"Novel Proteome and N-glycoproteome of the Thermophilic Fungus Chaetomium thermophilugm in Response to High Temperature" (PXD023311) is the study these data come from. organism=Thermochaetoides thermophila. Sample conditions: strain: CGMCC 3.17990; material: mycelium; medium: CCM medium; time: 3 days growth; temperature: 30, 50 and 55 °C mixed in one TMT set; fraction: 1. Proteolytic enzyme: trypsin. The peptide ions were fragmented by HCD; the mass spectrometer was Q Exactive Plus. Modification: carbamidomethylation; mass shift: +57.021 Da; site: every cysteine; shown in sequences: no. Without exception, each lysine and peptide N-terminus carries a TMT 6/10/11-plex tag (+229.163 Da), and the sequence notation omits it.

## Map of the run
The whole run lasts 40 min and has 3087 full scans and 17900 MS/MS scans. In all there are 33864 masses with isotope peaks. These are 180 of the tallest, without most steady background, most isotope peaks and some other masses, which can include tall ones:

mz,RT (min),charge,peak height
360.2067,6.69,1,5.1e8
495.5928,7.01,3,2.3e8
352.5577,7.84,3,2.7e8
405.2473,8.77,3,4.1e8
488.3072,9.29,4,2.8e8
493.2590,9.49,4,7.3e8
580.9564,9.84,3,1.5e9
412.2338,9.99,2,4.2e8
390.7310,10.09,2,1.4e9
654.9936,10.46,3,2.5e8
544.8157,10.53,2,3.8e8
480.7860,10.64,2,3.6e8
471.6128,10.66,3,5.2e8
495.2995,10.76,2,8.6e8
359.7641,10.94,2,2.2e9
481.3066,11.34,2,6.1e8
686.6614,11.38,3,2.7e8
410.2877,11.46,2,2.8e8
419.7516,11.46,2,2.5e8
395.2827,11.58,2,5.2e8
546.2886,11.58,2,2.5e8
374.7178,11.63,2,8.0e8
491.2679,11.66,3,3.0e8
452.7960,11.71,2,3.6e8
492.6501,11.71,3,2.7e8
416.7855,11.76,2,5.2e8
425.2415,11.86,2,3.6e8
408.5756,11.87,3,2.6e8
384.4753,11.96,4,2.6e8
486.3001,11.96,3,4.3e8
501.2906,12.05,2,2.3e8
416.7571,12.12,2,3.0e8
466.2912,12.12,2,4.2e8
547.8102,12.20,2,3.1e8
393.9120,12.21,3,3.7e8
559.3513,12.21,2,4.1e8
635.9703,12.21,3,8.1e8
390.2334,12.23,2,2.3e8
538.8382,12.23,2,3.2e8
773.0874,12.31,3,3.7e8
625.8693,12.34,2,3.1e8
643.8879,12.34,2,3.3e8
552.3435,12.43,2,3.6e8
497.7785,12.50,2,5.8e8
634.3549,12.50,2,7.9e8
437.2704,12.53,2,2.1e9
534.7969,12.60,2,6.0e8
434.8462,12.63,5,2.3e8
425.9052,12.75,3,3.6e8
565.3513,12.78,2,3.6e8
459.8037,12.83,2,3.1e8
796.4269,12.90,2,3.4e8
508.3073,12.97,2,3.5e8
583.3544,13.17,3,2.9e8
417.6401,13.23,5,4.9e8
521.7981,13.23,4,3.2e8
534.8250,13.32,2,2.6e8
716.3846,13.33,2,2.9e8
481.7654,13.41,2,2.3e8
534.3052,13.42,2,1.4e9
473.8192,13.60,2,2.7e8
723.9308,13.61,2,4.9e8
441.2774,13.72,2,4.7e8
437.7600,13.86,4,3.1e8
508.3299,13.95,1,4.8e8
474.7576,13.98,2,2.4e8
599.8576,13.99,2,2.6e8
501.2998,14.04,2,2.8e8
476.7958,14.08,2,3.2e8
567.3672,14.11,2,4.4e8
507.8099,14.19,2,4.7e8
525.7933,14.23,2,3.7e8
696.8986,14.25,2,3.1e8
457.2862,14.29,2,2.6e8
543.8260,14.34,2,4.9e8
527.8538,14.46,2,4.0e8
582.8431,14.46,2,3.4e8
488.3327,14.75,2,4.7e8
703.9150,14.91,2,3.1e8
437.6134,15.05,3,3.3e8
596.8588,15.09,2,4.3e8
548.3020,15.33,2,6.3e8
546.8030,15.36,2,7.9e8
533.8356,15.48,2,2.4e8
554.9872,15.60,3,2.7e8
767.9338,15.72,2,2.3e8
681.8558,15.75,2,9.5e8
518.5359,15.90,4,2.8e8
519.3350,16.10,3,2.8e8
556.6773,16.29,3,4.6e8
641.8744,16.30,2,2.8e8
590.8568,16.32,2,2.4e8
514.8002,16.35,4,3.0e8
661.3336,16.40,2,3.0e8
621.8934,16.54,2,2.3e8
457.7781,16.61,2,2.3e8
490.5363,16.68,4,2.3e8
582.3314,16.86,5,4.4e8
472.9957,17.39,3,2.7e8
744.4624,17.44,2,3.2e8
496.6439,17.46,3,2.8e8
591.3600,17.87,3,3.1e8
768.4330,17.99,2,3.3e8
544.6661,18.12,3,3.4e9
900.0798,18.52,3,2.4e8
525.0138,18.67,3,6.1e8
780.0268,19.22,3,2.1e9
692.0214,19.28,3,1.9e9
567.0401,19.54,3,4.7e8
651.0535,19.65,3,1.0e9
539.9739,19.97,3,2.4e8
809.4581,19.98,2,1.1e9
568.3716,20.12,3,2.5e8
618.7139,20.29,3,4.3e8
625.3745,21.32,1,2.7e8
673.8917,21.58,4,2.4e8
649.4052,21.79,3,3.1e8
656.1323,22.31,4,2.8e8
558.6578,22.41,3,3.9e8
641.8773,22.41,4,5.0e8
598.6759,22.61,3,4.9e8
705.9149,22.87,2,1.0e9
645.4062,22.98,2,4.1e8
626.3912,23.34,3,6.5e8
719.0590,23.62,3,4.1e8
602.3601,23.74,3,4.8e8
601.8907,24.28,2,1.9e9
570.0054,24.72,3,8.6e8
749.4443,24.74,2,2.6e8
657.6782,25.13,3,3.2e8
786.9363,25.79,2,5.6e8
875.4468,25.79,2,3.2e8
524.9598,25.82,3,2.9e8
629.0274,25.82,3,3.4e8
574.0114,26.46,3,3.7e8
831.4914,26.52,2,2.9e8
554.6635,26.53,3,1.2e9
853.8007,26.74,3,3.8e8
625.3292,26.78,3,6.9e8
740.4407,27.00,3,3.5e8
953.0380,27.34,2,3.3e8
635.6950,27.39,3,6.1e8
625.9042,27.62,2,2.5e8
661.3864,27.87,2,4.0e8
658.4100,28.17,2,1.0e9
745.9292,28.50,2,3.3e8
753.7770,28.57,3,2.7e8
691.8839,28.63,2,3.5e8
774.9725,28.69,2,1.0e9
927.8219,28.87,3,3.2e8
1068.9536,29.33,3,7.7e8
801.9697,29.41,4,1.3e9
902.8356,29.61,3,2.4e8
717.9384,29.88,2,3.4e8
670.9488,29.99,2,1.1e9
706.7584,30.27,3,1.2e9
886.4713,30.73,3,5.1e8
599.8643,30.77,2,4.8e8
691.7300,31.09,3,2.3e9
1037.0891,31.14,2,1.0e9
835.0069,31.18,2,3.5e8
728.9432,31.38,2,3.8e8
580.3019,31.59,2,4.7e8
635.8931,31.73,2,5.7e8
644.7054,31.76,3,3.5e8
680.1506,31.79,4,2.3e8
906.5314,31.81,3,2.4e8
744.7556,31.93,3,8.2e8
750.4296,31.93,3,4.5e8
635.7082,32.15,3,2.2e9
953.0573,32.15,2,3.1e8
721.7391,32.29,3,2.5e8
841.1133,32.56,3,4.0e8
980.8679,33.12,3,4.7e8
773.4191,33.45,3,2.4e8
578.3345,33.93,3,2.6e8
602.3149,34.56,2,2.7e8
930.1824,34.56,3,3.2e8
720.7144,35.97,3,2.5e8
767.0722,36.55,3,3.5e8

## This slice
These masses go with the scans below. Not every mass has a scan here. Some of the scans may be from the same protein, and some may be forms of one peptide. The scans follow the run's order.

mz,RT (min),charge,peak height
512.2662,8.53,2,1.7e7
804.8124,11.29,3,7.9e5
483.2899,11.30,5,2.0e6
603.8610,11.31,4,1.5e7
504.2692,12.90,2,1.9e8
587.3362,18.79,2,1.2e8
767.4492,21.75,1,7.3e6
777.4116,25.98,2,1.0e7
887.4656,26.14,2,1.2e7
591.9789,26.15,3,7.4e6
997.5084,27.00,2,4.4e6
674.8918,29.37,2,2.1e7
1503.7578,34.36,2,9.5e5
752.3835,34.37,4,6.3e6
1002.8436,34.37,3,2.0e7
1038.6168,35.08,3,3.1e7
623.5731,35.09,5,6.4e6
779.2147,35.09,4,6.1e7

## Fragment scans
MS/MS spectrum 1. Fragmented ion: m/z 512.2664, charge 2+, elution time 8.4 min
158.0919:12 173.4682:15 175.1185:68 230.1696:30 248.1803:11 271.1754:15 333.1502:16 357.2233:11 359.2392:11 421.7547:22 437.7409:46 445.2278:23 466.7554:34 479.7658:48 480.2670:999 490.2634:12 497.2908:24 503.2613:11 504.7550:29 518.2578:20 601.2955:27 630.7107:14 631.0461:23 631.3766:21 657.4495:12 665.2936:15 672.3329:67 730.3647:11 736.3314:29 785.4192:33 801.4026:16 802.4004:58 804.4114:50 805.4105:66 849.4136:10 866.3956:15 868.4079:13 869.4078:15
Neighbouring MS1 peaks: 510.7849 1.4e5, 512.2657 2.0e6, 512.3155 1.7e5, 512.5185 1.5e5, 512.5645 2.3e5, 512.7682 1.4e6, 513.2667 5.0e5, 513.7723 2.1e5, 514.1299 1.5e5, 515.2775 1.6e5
Candidates:
1. GCAM[+15.9949]ALR, probability 90%
Source protein: Adenosylhomocysteinase (CTHT_0031560, G0S4M7, Chaetomium thermophilum)
Peak annotations: 175.12 y1, 359.24 y3, 518.26 b3, 665.29 b4, 736.33 b5, 849.41 b6, 158.09 y1-NH3, 271.18 y2-NH3, 601.30 b4-CH4SO, 672.33 b5-CH4SO, 785.42 b6-CH4SO, 490.26 a3, 480.27 precursor-CH4SO^2+, 503.26 precursor-H2O^2+, 230.17 whole tag

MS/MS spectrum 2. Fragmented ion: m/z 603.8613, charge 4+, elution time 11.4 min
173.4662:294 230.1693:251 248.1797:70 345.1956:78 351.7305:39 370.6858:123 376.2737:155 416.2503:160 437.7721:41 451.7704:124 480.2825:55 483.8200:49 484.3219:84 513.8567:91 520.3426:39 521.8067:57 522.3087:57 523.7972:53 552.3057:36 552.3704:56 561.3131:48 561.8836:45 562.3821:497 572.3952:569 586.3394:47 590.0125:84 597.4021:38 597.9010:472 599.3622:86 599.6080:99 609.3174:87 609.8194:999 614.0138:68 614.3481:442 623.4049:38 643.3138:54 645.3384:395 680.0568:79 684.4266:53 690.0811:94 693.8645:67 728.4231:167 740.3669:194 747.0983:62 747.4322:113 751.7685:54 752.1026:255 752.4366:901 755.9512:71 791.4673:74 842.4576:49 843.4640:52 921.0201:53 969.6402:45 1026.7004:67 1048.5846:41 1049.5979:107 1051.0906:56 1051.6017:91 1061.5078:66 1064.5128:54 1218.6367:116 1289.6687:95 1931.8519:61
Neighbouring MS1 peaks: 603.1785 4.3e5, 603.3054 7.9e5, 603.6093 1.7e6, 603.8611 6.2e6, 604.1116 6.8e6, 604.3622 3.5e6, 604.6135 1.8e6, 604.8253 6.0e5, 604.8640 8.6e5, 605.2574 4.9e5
Candidates:
1. DKEAGSGDAPPKPVK, probability 99%
Source protein: Putative chromatin structure remodeling complex protein (CTHT_0037900, G0S882, Chaetomium thermophilum)
Peak annotations: 376.27 y1, 572.40 y3, 1026.70 y5, 513.86 y5^2+, 562.38 y6^2+, 597.90 y7^2+, 755.95 y11^2+, 791.47 y12^2+, 690.08 y14^3+, 345.20 b1, 351.73 b2^2+, 416.25 b3^2+, 451.77 b4^2+, 480.28 b5^2+, 523.80 b6^2+, 552.31 b7^2+, 1218.64 b8, 609.82 b8^2+, 1289.67 b9, 645.34 b9^2+, 693.86 b10^2+, 921.02 b12^2+, 614.35 b12^3+, 747.43 y11-NH3^2+, 599.36 precursor-H2O^4+, 599.61 precursor-NH3^4+, 552.37 internal PPK, 623.40 internal APPK, 230.17 whole tag

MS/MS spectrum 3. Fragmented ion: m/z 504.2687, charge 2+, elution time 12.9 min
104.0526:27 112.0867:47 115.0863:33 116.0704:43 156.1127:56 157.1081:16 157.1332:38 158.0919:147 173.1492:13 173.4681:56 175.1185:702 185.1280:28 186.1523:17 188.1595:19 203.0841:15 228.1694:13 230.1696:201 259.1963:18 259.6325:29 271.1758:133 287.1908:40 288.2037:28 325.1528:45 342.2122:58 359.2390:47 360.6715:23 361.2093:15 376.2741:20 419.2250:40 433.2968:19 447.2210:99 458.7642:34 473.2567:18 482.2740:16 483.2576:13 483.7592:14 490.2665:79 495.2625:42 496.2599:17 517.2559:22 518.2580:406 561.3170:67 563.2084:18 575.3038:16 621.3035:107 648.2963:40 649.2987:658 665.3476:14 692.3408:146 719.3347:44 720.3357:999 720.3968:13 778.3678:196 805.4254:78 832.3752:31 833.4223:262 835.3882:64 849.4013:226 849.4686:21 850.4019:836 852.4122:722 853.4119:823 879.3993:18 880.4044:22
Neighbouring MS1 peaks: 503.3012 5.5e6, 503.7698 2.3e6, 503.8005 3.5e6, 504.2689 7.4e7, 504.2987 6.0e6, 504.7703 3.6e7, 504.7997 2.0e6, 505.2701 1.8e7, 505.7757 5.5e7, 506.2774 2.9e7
Against scan 1, this peptide measures about 16.00 Da lighter. The peaks in common include scan 1's b3, y1 and y3. Moved by the same mass: that scan's b4 to 649.30, b5 to 720.34, b6 to 833.42.
Candidates:
1. GCAMALR, probability 99%
Source protein: Adenosylhomocysteinase (CTHT_0031560, G0S4M7, Chaetomium thermophilum)
Peak annotations: 175.12 y1, 288.20 y2, 359.24 y3, 561.32 y5, 287.19 b1, 447.22 b2, 518.26 b3, 649.30 b4, 720.34 b5, 833.42 b6, 157.11 y1-H2O, 158.09 y1-NH3, 271.18 y2-NH3, 342.21 y3-NH3, 473.26 y4-NH3, 259.20 a1, 419.23 a2, 490.27 a3, 621.30 a4, 692.34 a5, 805.43 a6, 495.26 precursor-H2O^2+, 157.13 internal AL-CO, 185.13 internal AL, 203.08 internal AM, 104.05 imm. M, 112.09 imm. R-NH3, 230.17 whole tag

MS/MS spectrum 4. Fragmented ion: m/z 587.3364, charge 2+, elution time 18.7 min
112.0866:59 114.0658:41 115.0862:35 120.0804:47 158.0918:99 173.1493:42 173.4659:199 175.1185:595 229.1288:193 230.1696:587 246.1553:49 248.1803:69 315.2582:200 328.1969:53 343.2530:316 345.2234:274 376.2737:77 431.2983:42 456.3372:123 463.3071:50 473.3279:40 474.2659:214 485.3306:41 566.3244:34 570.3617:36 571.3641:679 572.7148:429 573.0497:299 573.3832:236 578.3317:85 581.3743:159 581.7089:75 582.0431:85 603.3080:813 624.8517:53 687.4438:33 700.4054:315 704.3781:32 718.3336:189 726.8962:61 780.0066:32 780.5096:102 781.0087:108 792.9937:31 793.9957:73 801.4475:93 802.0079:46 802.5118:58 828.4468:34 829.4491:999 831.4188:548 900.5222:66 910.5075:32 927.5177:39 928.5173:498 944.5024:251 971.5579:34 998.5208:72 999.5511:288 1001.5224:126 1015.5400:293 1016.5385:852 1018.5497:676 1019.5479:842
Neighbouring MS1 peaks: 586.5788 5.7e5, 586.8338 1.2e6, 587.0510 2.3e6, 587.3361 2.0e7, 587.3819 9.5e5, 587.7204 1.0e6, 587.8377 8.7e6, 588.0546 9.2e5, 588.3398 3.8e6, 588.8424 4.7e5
Candidates:
1. ILDEEVAR, probability 99%
Source protein: Adenosylhomocysteinase (CTHT_0031560, G0S4M7, Chaetomium thermophilum)
Peak annotations: 175.12 y1, 246.16 y2, 345.22 y3, 474.27 y4, 603.31 y5, 718.33 y6, 831.42 y7, 343.25 b1, 456.34 b2, 571.36 b3, 700.41 b4, 829.45 b5, 928.52 b6, 999.55 b7, 158.09 y1-NH3, 229.13 y2-NH3, 328.20 y3-NH3, 910.51 b6-H2O, 315.26 a1, 900.52 a6, 971.56 a7, 578.33 precursor-H2O^2+, 112.09 imm. R-NH3, 230.17 whole tag

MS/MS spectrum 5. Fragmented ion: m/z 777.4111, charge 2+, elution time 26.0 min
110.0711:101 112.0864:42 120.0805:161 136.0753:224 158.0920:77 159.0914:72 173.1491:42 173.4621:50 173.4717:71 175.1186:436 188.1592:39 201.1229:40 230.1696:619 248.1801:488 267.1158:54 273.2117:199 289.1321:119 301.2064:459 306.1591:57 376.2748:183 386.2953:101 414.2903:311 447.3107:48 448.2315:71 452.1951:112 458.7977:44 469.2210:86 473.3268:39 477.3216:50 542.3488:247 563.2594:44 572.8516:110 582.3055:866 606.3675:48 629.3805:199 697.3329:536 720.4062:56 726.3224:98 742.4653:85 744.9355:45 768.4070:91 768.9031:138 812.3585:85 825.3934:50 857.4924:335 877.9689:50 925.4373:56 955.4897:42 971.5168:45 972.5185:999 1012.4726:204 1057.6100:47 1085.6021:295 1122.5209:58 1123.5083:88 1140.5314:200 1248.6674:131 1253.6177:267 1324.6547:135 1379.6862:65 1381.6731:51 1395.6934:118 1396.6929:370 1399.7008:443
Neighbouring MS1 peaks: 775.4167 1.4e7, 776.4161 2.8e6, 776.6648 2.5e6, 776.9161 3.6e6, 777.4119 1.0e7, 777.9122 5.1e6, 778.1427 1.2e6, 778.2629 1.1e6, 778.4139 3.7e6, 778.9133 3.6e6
Candidates:
1. AIQSIDDIYMR, probability 99%
Source protein: Putative chromatin structure remodeling complex protein (CTHT_0037900, G0S882, Chaetomium thermophilum)
Peak annotations: 175.12 y1, 306.16 y2, 469.22 y3, 582.31 y4, 697.33 y5, 812.36 y6, 925.44 y7, 1012.47 y8, 1140.53 y9, 1253.62 y10, 301.21 b1, 414.29 b2, 542.35 b3, 629.38 b4, 742.47 b5, 857.49 b6, 972.52 b7, 1085.60 b8, 1248.67 b9, 158.09 y1-NH3, 289.13 y2-NH3, 452.20 y3-NH3, 1122.52 y9-H2O, 1123.51 y9-NH3, 955.49 b7-NH3, 273.21 a1, 386.30 a2, 1057.61 a8, 768.41 precursor-H2O^2+, 768.90 precursor-NH3^2+, 201.12 internal SI, 112.09 imm. R-NH3, 136.08 imm. Y, 230.17 whole tag

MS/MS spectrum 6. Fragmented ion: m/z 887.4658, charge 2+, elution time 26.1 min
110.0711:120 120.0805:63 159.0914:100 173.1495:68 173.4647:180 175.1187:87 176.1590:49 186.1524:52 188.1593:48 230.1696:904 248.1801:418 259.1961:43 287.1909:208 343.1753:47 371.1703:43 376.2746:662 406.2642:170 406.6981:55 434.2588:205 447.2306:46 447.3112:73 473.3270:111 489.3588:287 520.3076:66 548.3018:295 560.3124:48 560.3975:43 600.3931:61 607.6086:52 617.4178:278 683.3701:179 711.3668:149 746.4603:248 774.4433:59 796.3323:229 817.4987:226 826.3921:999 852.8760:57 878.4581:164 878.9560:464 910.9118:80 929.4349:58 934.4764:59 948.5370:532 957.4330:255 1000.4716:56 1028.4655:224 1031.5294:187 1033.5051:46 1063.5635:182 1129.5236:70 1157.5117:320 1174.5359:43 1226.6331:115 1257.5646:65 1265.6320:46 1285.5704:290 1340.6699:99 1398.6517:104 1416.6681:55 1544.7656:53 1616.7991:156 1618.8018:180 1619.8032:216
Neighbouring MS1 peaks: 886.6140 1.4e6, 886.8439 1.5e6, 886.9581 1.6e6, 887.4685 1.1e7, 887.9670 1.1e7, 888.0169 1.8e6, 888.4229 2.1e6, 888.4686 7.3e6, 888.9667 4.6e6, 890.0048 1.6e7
Candidates:
1. GFNYDMAEQLK, probability 99%
Source protein: Putative chromatin structure remodeling complex protein (CTHT_0037900, G0S882, Chaetomium thermophilum)
Peak annotations: 376.27 y1, 489.36 y2, 617.42 y3, 746.46 y4, 817.50 y5, 948.54 y6, 1063.56 y7, 1226.63 y8, 1340.67 y9, 287.19 b1, 434.26 b2, 548.30 b3, 711.37 b4, 826.39 b5, 957.43 b6, 1028.47 b7, 1157.51 b8, 1285.57 b9, 1398.65 b10, 600.39 y3-NH3, 259.20 a1, 406.26 a2, 520.31 a3, 683.37 a4, 929.43 a6, 1000.47 a7, 1129.52 a8, 878.46 precursor-H2O^2+, 878.96 precursor-NH3^2+, 120.08 imm. F, 230.17 whole tag

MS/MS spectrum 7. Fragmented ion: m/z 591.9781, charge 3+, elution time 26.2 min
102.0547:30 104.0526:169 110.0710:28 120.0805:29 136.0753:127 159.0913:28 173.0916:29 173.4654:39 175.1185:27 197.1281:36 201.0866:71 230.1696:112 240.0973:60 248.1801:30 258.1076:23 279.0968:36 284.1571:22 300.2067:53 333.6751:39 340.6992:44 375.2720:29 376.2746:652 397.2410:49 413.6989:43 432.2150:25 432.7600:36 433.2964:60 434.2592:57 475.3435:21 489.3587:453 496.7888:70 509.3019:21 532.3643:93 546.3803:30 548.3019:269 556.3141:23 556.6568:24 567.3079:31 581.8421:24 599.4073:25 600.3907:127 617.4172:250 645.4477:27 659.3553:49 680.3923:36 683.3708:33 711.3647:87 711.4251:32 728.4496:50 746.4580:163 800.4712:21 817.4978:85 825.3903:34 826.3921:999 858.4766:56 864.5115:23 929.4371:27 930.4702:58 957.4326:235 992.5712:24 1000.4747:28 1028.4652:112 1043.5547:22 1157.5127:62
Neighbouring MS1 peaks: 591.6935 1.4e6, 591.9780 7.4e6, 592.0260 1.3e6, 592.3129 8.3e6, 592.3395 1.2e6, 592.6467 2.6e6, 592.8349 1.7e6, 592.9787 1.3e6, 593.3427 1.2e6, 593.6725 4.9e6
The same neutral mass as scan 6, in a different charge state and at about the same time. Recurring here: scan 6's b6, b7, b8, y1, y2, y3, y4 and y5.
Candidates:
1. GFNYDMAEQLK, probability 99%
Source protein: Putative chromatin structure remodeling complex protein (CTHT_0037900, G0S882, Chaetomium thermophilum)
Peak annotations: 376.27 y1, 489.36 y2, 617.42 y3, 746.46 y4, 817.50 y5, 434.26 b2, 548.30 b3, 711.36 b4, 826.39 b5, 957.43 b6, 1028.47 b7, 1157.51 b8, 599.41 y3-H2O, 600.39 y3-NH3, 728.45 y4-H2O, 800.47 y5-NH3, 683.37 a4, 929.44 a6, 1000.47 a7, 173.09 internal AE-CO, 201.09 internal AE, 240.10 internal EQ-H2O, 258.11 internal EQ, 279.10 internal YD, 102.05 imm. E, 104.05 imm. M, 120.08 imm. F, 136.08 imm. Y, 230.17 whole tag

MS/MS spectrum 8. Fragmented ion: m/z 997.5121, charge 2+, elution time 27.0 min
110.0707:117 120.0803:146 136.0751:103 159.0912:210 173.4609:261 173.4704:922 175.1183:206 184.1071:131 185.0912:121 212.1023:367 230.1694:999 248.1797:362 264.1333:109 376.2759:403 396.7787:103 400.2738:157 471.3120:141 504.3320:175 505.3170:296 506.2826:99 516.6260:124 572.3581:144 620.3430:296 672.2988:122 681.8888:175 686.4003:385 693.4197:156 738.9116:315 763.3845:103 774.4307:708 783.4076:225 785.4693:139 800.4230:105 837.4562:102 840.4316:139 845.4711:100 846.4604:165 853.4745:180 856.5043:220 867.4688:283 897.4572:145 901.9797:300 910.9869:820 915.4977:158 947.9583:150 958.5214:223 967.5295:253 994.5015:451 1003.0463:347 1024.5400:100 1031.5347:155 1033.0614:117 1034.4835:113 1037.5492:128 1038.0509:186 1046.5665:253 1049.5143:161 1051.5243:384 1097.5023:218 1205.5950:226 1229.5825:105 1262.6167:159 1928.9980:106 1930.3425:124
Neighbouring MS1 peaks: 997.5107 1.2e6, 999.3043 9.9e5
Candidates: unknown

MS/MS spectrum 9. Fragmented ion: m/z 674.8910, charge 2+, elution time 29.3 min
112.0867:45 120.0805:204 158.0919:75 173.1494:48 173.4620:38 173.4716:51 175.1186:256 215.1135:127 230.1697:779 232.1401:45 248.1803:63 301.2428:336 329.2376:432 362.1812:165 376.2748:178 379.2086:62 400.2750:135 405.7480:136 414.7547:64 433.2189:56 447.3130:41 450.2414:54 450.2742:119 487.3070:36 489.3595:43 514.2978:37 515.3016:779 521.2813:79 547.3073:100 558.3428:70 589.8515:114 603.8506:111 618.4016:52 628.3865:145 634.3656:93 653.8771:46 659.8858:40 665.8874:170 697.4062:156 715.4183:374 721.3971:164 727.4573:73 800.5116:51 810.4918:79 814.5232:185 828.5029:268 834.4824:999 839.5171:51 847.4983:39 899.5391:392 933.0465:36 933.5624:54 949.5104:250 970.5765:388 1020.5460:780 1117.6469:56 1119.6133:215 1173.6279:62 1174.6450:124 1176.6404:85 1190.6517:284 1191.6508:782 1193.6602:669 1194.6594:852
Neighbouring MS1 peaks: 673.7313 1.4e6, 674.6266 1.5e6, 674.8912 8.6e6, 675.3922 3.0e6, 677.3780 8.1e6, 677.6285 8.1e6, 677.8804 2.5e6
Candidates:
1. VADLSLAAFGR, probability 99%
Source protein: Adenosylhomocysteinase (CTHT_0031560, G0S4M7, Chaetomium thermophilum)
Peak annotations: 175.12 y1, 232.14 y2, 379.21 y3, 450.24 y4, 521.28 y5, 634.37 y6, 721.40 y7, 834.48 y8, 949.51 y9, 1020.55 y10, 329.24 b1, 400.28 b2, 515.30 b3, 628.39 b4, 715.42 b5, 828.50 b6, 899.54 b7, 970.58 b8, 1117.65 b9, 158.09 y1-NH3, 215.11 y2-NH3, 362.18 y3-NH3, 433.22 y4-NH3, 697.41 b5-H2O, 810.49 b6-H2O, 301.24 a1, 487.31 a3, 800.51 a6, 665.89 precursor-H2O^2+, 112.09 imm. R-NH3, 120.08 imm. F, 230.17 whole tag

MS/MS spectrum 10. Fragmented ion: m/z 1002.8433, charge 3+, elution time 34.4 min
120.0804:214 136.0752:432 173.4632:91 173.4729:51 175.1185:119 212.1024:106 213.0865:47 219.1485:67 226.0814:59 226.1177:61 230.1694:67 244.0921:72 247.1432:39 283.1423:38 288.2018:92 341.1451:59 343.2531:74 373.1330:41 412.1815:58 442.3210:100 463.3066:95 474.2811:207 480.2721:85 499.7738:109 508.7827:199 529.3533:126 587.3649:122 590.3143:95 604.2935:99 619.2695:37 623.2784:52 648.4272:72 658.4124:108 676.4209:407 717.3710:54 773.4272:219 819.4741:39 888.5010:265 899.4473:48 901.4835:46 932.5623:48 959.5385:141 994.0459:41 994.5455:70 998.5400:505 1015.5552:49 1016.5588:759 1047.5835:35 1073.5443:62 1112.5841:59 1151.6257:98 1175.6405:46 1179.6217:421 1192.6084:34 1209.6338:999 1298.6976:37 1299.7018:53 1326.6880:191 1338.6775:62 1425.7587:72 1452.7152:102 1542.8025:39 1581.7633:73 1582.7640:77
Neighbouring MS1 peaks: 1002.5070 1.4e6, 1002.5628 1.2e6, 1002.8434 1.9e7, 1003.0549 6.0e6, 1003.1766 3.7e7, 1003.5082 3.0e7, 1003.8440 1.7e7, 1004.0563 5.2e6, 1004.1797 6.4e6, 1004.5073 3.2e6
Candidates:
1. LVSFPDAGYFVENEPNPQGEIWLR, probability 99%
Source protein: AMP-dependent synthetase/ligase domain-containing protein (CTHT_0030170, G0S3P9, Chaetomium thermophilum)
Peak annotations: 175.12 y1, 288.20 y2, 474.28 y3, 587.36 y4, 773.43 y6, 901.48 y7, 998.54 y8, 499.77 y8^2+, 1112.58 y9, 1209.63 y10, 1338.68 y11, 1452.72 y12, 1581.76 y13, 343.25 b1, 442.32 b2, 529.35 b3, 676.42 b4, 888.50 b6, 959.54 b7, 1016.56 b8, 1179.62 b9, 1326.69 b10, 1425.76 b11, 1192.61 y10-NH3, 658.41 b4-H2O, 648.43 a4, 1151.63 a9, 1298.70 a10, 212.10 internal PN, 213.09 internal PD, 219.15 internal FV-CO, 226.08 internal EN-H2O, 226.12 internal PQ, 244.09 internal EN, 247.14 internal FV, 341.15 internal NEP, 373.13 internal ENE, 412.18 internal PQGE, 623.28 internal PNPQGE, 120.08 imm. F, 136.08 imm. Y, 230.17 whole tag, 1299.70 a10 iso1, 1582.76 y13 iso1

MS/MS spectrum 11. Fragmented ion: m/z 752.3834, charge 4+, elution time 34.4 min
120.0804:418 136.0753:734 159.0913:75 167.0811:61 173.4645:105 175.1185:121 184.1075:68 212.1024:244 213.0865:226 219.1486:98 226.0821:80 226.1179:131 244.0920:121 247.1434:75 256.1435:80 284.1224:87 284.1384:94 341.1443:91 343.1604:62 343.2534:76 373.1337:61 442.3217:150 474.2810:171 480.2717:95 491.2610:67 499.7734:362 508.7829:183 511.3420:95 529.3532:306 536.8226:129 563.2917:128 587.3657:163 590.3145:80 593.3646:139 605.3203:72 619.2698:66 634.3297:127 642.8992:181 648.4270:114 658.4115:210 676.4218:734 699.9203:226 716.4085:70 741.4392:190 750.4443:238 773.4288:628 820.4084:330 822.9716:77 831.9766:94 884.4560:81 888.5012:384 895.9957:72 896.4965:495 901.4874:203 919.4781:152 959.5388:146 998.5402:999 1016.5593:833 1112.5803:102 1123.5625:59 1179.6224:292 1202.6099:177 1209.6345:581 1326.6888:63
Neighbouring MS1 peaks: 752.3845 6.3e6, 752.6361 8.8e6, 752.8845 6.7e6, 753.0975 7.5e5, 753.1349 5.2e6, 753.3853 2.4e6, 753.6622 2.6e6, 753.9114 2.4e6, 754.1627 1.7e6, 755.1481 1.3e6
Same neutral mass as scan 10, at another charge and at about the same time. Shared peaks include that scan's y3, y4, y6, y7, y8, y8^2+, y9 and y10.
Candidates:
1. LVSFPDAGYFVENEPNPQGEIWLR, probability 99%
Source protein: AMP-dependent synthetase/ligase domain-containing protein (CTHT_0030170, G0S3P9, Chaetomium thermophilum)
Peak annotations: 175.12 y1, 474.28 y3, 587.37 y4, 716.41 y5, 773.43 y6, 901.49 y7, 998.54 y8, 499.77 y8^2+, 1112.58 y9, 1209.63 y10, 605.32 y10^2+, 343.25 b1, 442.32 b2, 529.35 b3, 676.42 b4, 888.50 b6, 959.54 b7, 1016.56 b8, 1179.62 b9, 1326.69 b10, 884.46 y7-NH3, 491.26 y8-NH3^2+, 511.34 b3-H2O, 658.41 b4-H2O, 648.43 a4, 184.11 internal PN-CO, 212.10 internal PN, 213.09 internal PD, 219.15 internal FV-CO, 226.08 internal EN-H2O, 226.12 internal PQ, 244.09 internal EN, 247.14 internal FV, 284.12 internal PDA, 341.14 internal NEP, 343.16 internal VEN, 373.13 internal ENE, 120.08 imm. F, 136.08 imm. Y, 159.09 imm. W

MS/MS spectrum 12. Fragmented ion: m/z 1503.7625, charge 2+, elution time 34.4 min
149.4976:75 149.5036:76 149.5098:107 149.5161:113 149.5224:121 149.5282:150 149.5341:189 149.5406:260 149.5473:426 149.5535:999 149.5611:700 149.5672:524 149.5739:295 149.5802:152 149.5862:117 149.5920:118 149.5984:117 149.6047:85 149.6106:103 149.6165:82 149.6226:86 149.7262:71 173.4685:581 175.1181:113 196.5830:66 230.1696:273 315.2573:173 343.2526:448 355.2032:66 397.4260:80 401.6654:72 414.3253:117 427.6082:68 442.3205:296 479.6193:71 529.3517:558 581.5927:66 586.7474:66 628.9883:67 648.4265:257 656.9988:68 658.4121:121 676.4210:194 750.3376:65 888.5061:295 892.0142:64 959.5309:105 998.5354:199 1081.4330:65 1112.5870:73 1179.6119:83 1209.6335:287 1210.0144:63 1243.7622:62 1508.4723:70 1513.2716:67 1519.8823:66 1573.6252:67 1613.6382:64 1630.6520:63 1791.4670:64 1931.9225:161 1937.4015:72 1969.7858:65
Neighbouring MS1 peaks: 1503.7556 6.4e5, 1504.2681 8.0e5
Same neutral mass as scan 10, at another charge and at about the same time. Recurring here: scan 10's b4, b6, b7, b9, y1, y8, y9 and y10.
Candidates:
1. LVSFPDAGYFVENEPNPQGEIWLR, probability 90%
Source protein: AMP-dependent synthetase/ligase domain-containing protein (CTHT_0030170, G0S3P9, Chaetomium thermophilum)
Peak annotations: 175.12 y1, 998.54 y8, 1112.59 y9, 1209.63 y10, 343.25 b1, 442.32 b2, 529.35 b3, 676.42 b4, 888.51 b6, 959.53 b7, 1179.61 b9, 658.41 b4-H2O, 315.26 a1, 414.33 a2, 648.43 a4, 230.17 whole tag

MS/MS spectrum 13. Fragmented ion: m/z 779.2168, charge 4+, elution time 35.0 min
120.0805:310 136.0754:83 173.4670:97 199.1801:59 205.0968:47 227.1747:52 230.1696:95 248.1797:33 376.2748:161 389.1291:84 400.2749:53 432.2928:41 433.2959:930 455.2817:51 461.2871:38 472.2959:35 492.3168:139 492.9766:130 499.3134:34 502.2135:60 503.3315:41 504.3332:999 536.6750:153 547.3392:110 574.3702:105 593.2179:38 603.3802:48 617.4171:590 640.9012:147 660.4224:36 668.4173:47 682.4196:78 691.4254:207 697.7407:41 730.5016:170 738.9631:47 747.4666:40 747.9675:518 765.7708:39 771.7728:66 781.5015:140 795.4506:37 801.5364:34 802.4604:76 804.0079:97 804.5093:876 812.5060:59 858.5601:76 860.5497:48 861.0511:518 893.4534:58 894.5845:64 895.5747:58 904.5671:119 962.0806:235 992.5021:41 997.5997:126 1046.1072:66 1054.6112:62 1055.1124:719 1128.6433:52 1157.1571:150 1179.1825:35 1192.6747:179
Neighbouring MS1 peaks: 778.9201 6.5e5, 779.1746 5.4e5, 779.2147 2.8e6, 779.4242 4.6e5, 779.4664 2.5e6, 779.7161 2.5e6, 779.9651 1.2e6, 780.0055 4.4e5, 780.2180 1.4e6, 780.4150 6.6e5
Candidates:
1. GLPEKPTVTLLLSDADFGALIAGK, probability 99%
Source protein: Putative lipid transfer protein (CTHT_0052550, G0SDP8, Chaetomium thermophilum)
Peak annotations: 376.27 y1, 433.30 y2, 504.33 y3, 617.42 y4, 730.50 y5, 801.54 y6, 858.56 y7, 400.27 b2, 492.32 b5^2+, 640.90 b8^2+, 691.43 b9^2+, 747.97 b10^2+, 804.51 b11^2+, 861.05 b12^2+, 904.57 b13^2+, 962.08 b14^2+, 997.60 b15^2+, 1055.11 b16^2+, 1128.64 b17^2+, 1157.16 b18^2+, 1192.67 b19^2+, 682.42 b9-H2O^2+, 738.96 b10-H2O^2+, 1046.11 b16-H2O^2+, 199.18 internal LL-CO, 205.10 internal FG, 227.17 internal LL, 389.13 internal SDAD, 120.08 imm. F, 230.17 whole tag

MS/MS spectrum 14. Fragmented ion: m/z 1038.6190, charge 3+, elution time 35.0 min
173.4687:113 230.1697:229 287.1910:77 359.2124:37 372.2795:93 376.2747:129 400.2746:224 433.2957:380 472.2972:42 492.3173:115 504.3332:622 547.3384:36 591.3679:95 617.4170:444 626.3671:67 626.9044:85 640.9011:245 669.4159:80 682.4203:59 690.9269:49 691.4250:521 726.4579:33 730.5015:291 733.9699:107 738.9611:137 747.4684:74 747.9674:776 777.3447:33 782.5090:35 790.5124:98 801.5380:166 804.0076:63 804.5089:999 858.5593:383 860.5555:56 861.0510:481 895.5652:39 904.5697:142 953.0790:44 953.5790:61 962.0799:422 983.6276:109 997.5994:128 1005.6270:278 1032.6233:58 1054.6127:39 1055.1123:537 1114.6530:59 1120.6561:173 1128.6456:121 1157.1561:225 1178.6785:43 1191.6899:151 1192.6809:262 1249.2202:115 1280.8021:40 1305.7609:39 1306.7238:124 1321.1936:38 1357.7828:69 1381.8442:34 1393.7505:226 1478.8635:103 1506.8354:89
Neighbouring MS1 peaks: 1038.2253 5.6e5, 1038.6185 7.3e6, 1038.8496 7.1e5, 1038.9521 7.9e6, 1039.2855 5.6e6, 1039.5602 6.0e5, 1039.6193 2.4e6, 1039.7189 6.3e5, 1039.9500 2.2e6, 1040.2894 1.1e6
The same neutral mass as scan 13, in a different charge state and at about the same time. Recurring here: scan 13's b19^2+, y1, y2, y3, y4, y5, y6 and y7.
Candidates:
1. GLPEKPTVTLLLSDADFGALIAGK, probability 99%
Source protein: Putative lipid transfer protein (CTHT_0052550, G0SDP8, Chaetomium thermophilum)
Peak annotations: 376.27 y1, 433.30 y2, 504.33 y3, 617.42 y4, 730.50 y5, 801.54 y6, 858.56 y7, 1005.63 y8, 1120.66 y9, 1191.69 y10, 1306.72 y11, 1393.75 y12, 1506.84 y13, 1357.78 y22^2+, 287.19 b1, 400.27 b2, 626.37 b4, 983.63 b5, 492.32 b5^2+, 591.37 b7^2+, 1280.80 b8, 640.90 b8^2+, 1381.84 b9, 691.43 b9^2+, 747.97 b10^2+, 804.51 b11^2+, 861.05 b12^2+, 904.57 b13^2+, 962.08 b14^2+, 997.60 b15^2+, 1055.11 b16^2+, 1128.65 b17^2+, 1157.16 b18^2+, 1192.68 b19^2+, 1249.22 b20^2+, 1305.76 b21^2+, 682.42 b9-H2O^2+, 738.96 b10-H2O^2+, 895.57 b13-H2O^2+, 953.08 b14-H2O^2+, 372.28 a2, 1032.62 precursor-H2O^3+, 230.17 whole tag, 953.58 b14-H2O^2+ iso1

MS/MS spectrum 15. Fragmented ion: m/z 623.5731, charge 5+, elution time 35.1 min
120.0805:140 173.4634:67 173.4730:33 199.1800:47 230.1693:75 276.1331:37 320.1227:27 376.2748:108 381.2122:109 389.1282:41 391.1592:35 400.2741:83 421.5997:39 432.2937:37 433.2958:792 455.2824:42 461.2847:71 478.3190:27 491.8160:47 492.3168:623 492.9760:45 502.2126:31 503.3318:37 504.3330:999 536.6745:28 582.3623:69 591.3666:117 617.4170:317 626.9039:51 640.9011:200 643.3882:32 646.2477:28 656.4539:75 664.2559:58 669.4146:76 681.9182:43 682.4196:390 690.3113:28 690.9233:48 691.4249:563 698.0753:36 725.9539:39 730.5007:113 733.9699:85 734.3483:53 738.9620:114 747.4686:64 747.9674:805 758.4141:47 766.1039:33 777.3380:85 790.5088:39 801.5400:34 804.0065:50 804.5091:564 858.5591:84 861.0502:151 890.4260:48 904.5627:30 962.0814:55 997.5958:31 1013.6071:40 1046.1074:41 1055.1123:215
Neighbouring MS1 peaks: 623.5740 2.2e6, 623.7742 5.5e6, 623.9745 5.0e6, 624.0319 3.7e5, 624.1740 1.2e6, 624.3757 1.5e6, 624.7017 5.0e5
Same neutral mass as scan 14, in a different charge state and at about the same time. Recurring here: scan 14's b16^2+, y1, y2, y3, y4, y5, y6 and y7.
Candidates:
1. GLPEKPTVTLLLSDADFGALIAGK, probability 99%
Source protein: Putative lipid transfer protein (CTHT_0052550, G0SDP8, Chaetomium thermophilum)
Peak annotations: 376.27 y1, 433.30 y2, 504.33 y3, 617.42 y4, 730.50 y5, 801.54 y6, 858.56 y7, 400.27 b2, 492.32 b5^2+, 591.37 b7^2+, 640.90 b8^2+, 691.42 b9^2+, 747.97 b10^2+, 804.51 b11^2+, 861.05 b12^2+, 904.56 b13^2+, 962.08 b14^2+, 997.60 b15^2+, 1055.11 b16^2+, 582.36 b7-H2O^2+, 682.42 b9-H2O^2+, 738.96 b10-H2O^2+, 1046.11 b16-H2O^2+, 276.13 internal FGA, 320.12 internal DFG, 389.13 internal SDAD, 391.16 internal ADFG, 120.08 imm. F, 230.17 whole tag
Further peaks fit a co-eluting peptide: SILLLEDVDAALVNR (3+, m/z 624.03): 643.39 y6, 656.45 b4, 758.41 y7, 1013.61 b7

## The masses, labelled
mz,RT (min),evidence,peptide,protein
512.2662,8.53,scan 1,GCAM[+15.9949]ALR,Adenosylhomocysteinase (G0S4M7)
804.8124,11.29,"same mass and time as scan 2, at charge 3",DKEAGSGDAPPKPVK,Putative chromatin structure remodeling complex protein (G0S882)
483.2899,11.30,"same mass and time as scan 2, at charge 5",DKEAGSGDAPPKPVK,Putative chromatin structure remodeling complex protein (G0S882)
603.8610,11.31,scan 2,DKEAGSGDAPPKPVK,Putative chromatin structure remodeling complex protein (G0S882)
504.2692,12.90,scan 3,GCAMALR,Adenosylhomocysteinase (G0S4M7)
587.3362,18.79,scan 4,ILDEEVAR,Adenosylhomocysteinase (G0S4M7)
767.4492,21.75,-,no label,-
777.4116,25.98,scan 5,AIQSIDDIYMR,Putative chromatin structure remodeling complex protein (G0S882)
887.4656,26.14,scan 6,GFNYDMAEQLK,Putative chromatin structure remodeling complex protein (G0S882)
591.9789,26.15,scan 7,GFNYDMAEQLK,Putative chromatin structure remodeling complex protein (G0S882)
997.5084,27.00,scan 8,no label,-
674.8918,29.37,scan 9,VADLSLAAFGR,Adenosylhomocysteinase (G0S4M7)
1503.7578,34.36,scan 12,LVSFPDAGYFVENEPNPQGEIWLR,AMP-dependent synthetase/ligase domain-containing protein (G0S3P9)
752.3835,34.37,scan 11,LVSFPDAGYFVENEPNPQGEIWLR,AMP-dependent synthetase/ligase domain-containing protein (G0S3P9)
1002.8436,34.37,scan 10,LVSFPDAGYFVENEPNPQGEIWLR,AMP-dependent synthetase/ligase domain-containing protein (G0S3P9)
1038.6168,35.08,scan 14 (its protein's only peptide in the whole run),GLPEKPTVTLLLSDADFGALIAGK,Putative lipid transfer protein (G0SDP8) (rests on one peptide)
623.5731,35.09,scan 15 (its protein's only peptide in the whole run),GLPEKPTVTLLLSDADFGALIAGK,Putative lipid transfer protein (G0SDP8) (rests on one peptide)
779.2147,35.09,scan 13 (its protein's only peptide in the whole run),GLPEKPTVTLLLSDADFGALIAGK,Putative lipid transfer protein (G0SDP8) (rests on one peptide)

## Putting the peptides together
- Scans 1, 3, 4 and 9: 3 peptides of Adenosylhomocysteinase (CTHT_0031560, G0S4M7, Chaetomium thermophilum). These scans cover residues 10-20, 230-236 and 406-413 of its 449 residues.
- Scans 2, 5, 6 and 7: 3 peptides of Putative chromatin structure remodeling complex protein (CTHT_0037900, G0S882, Chaetomium thermophilum). These scans cover residues 228-238, 328-342 and 515-525 of its 819 residues.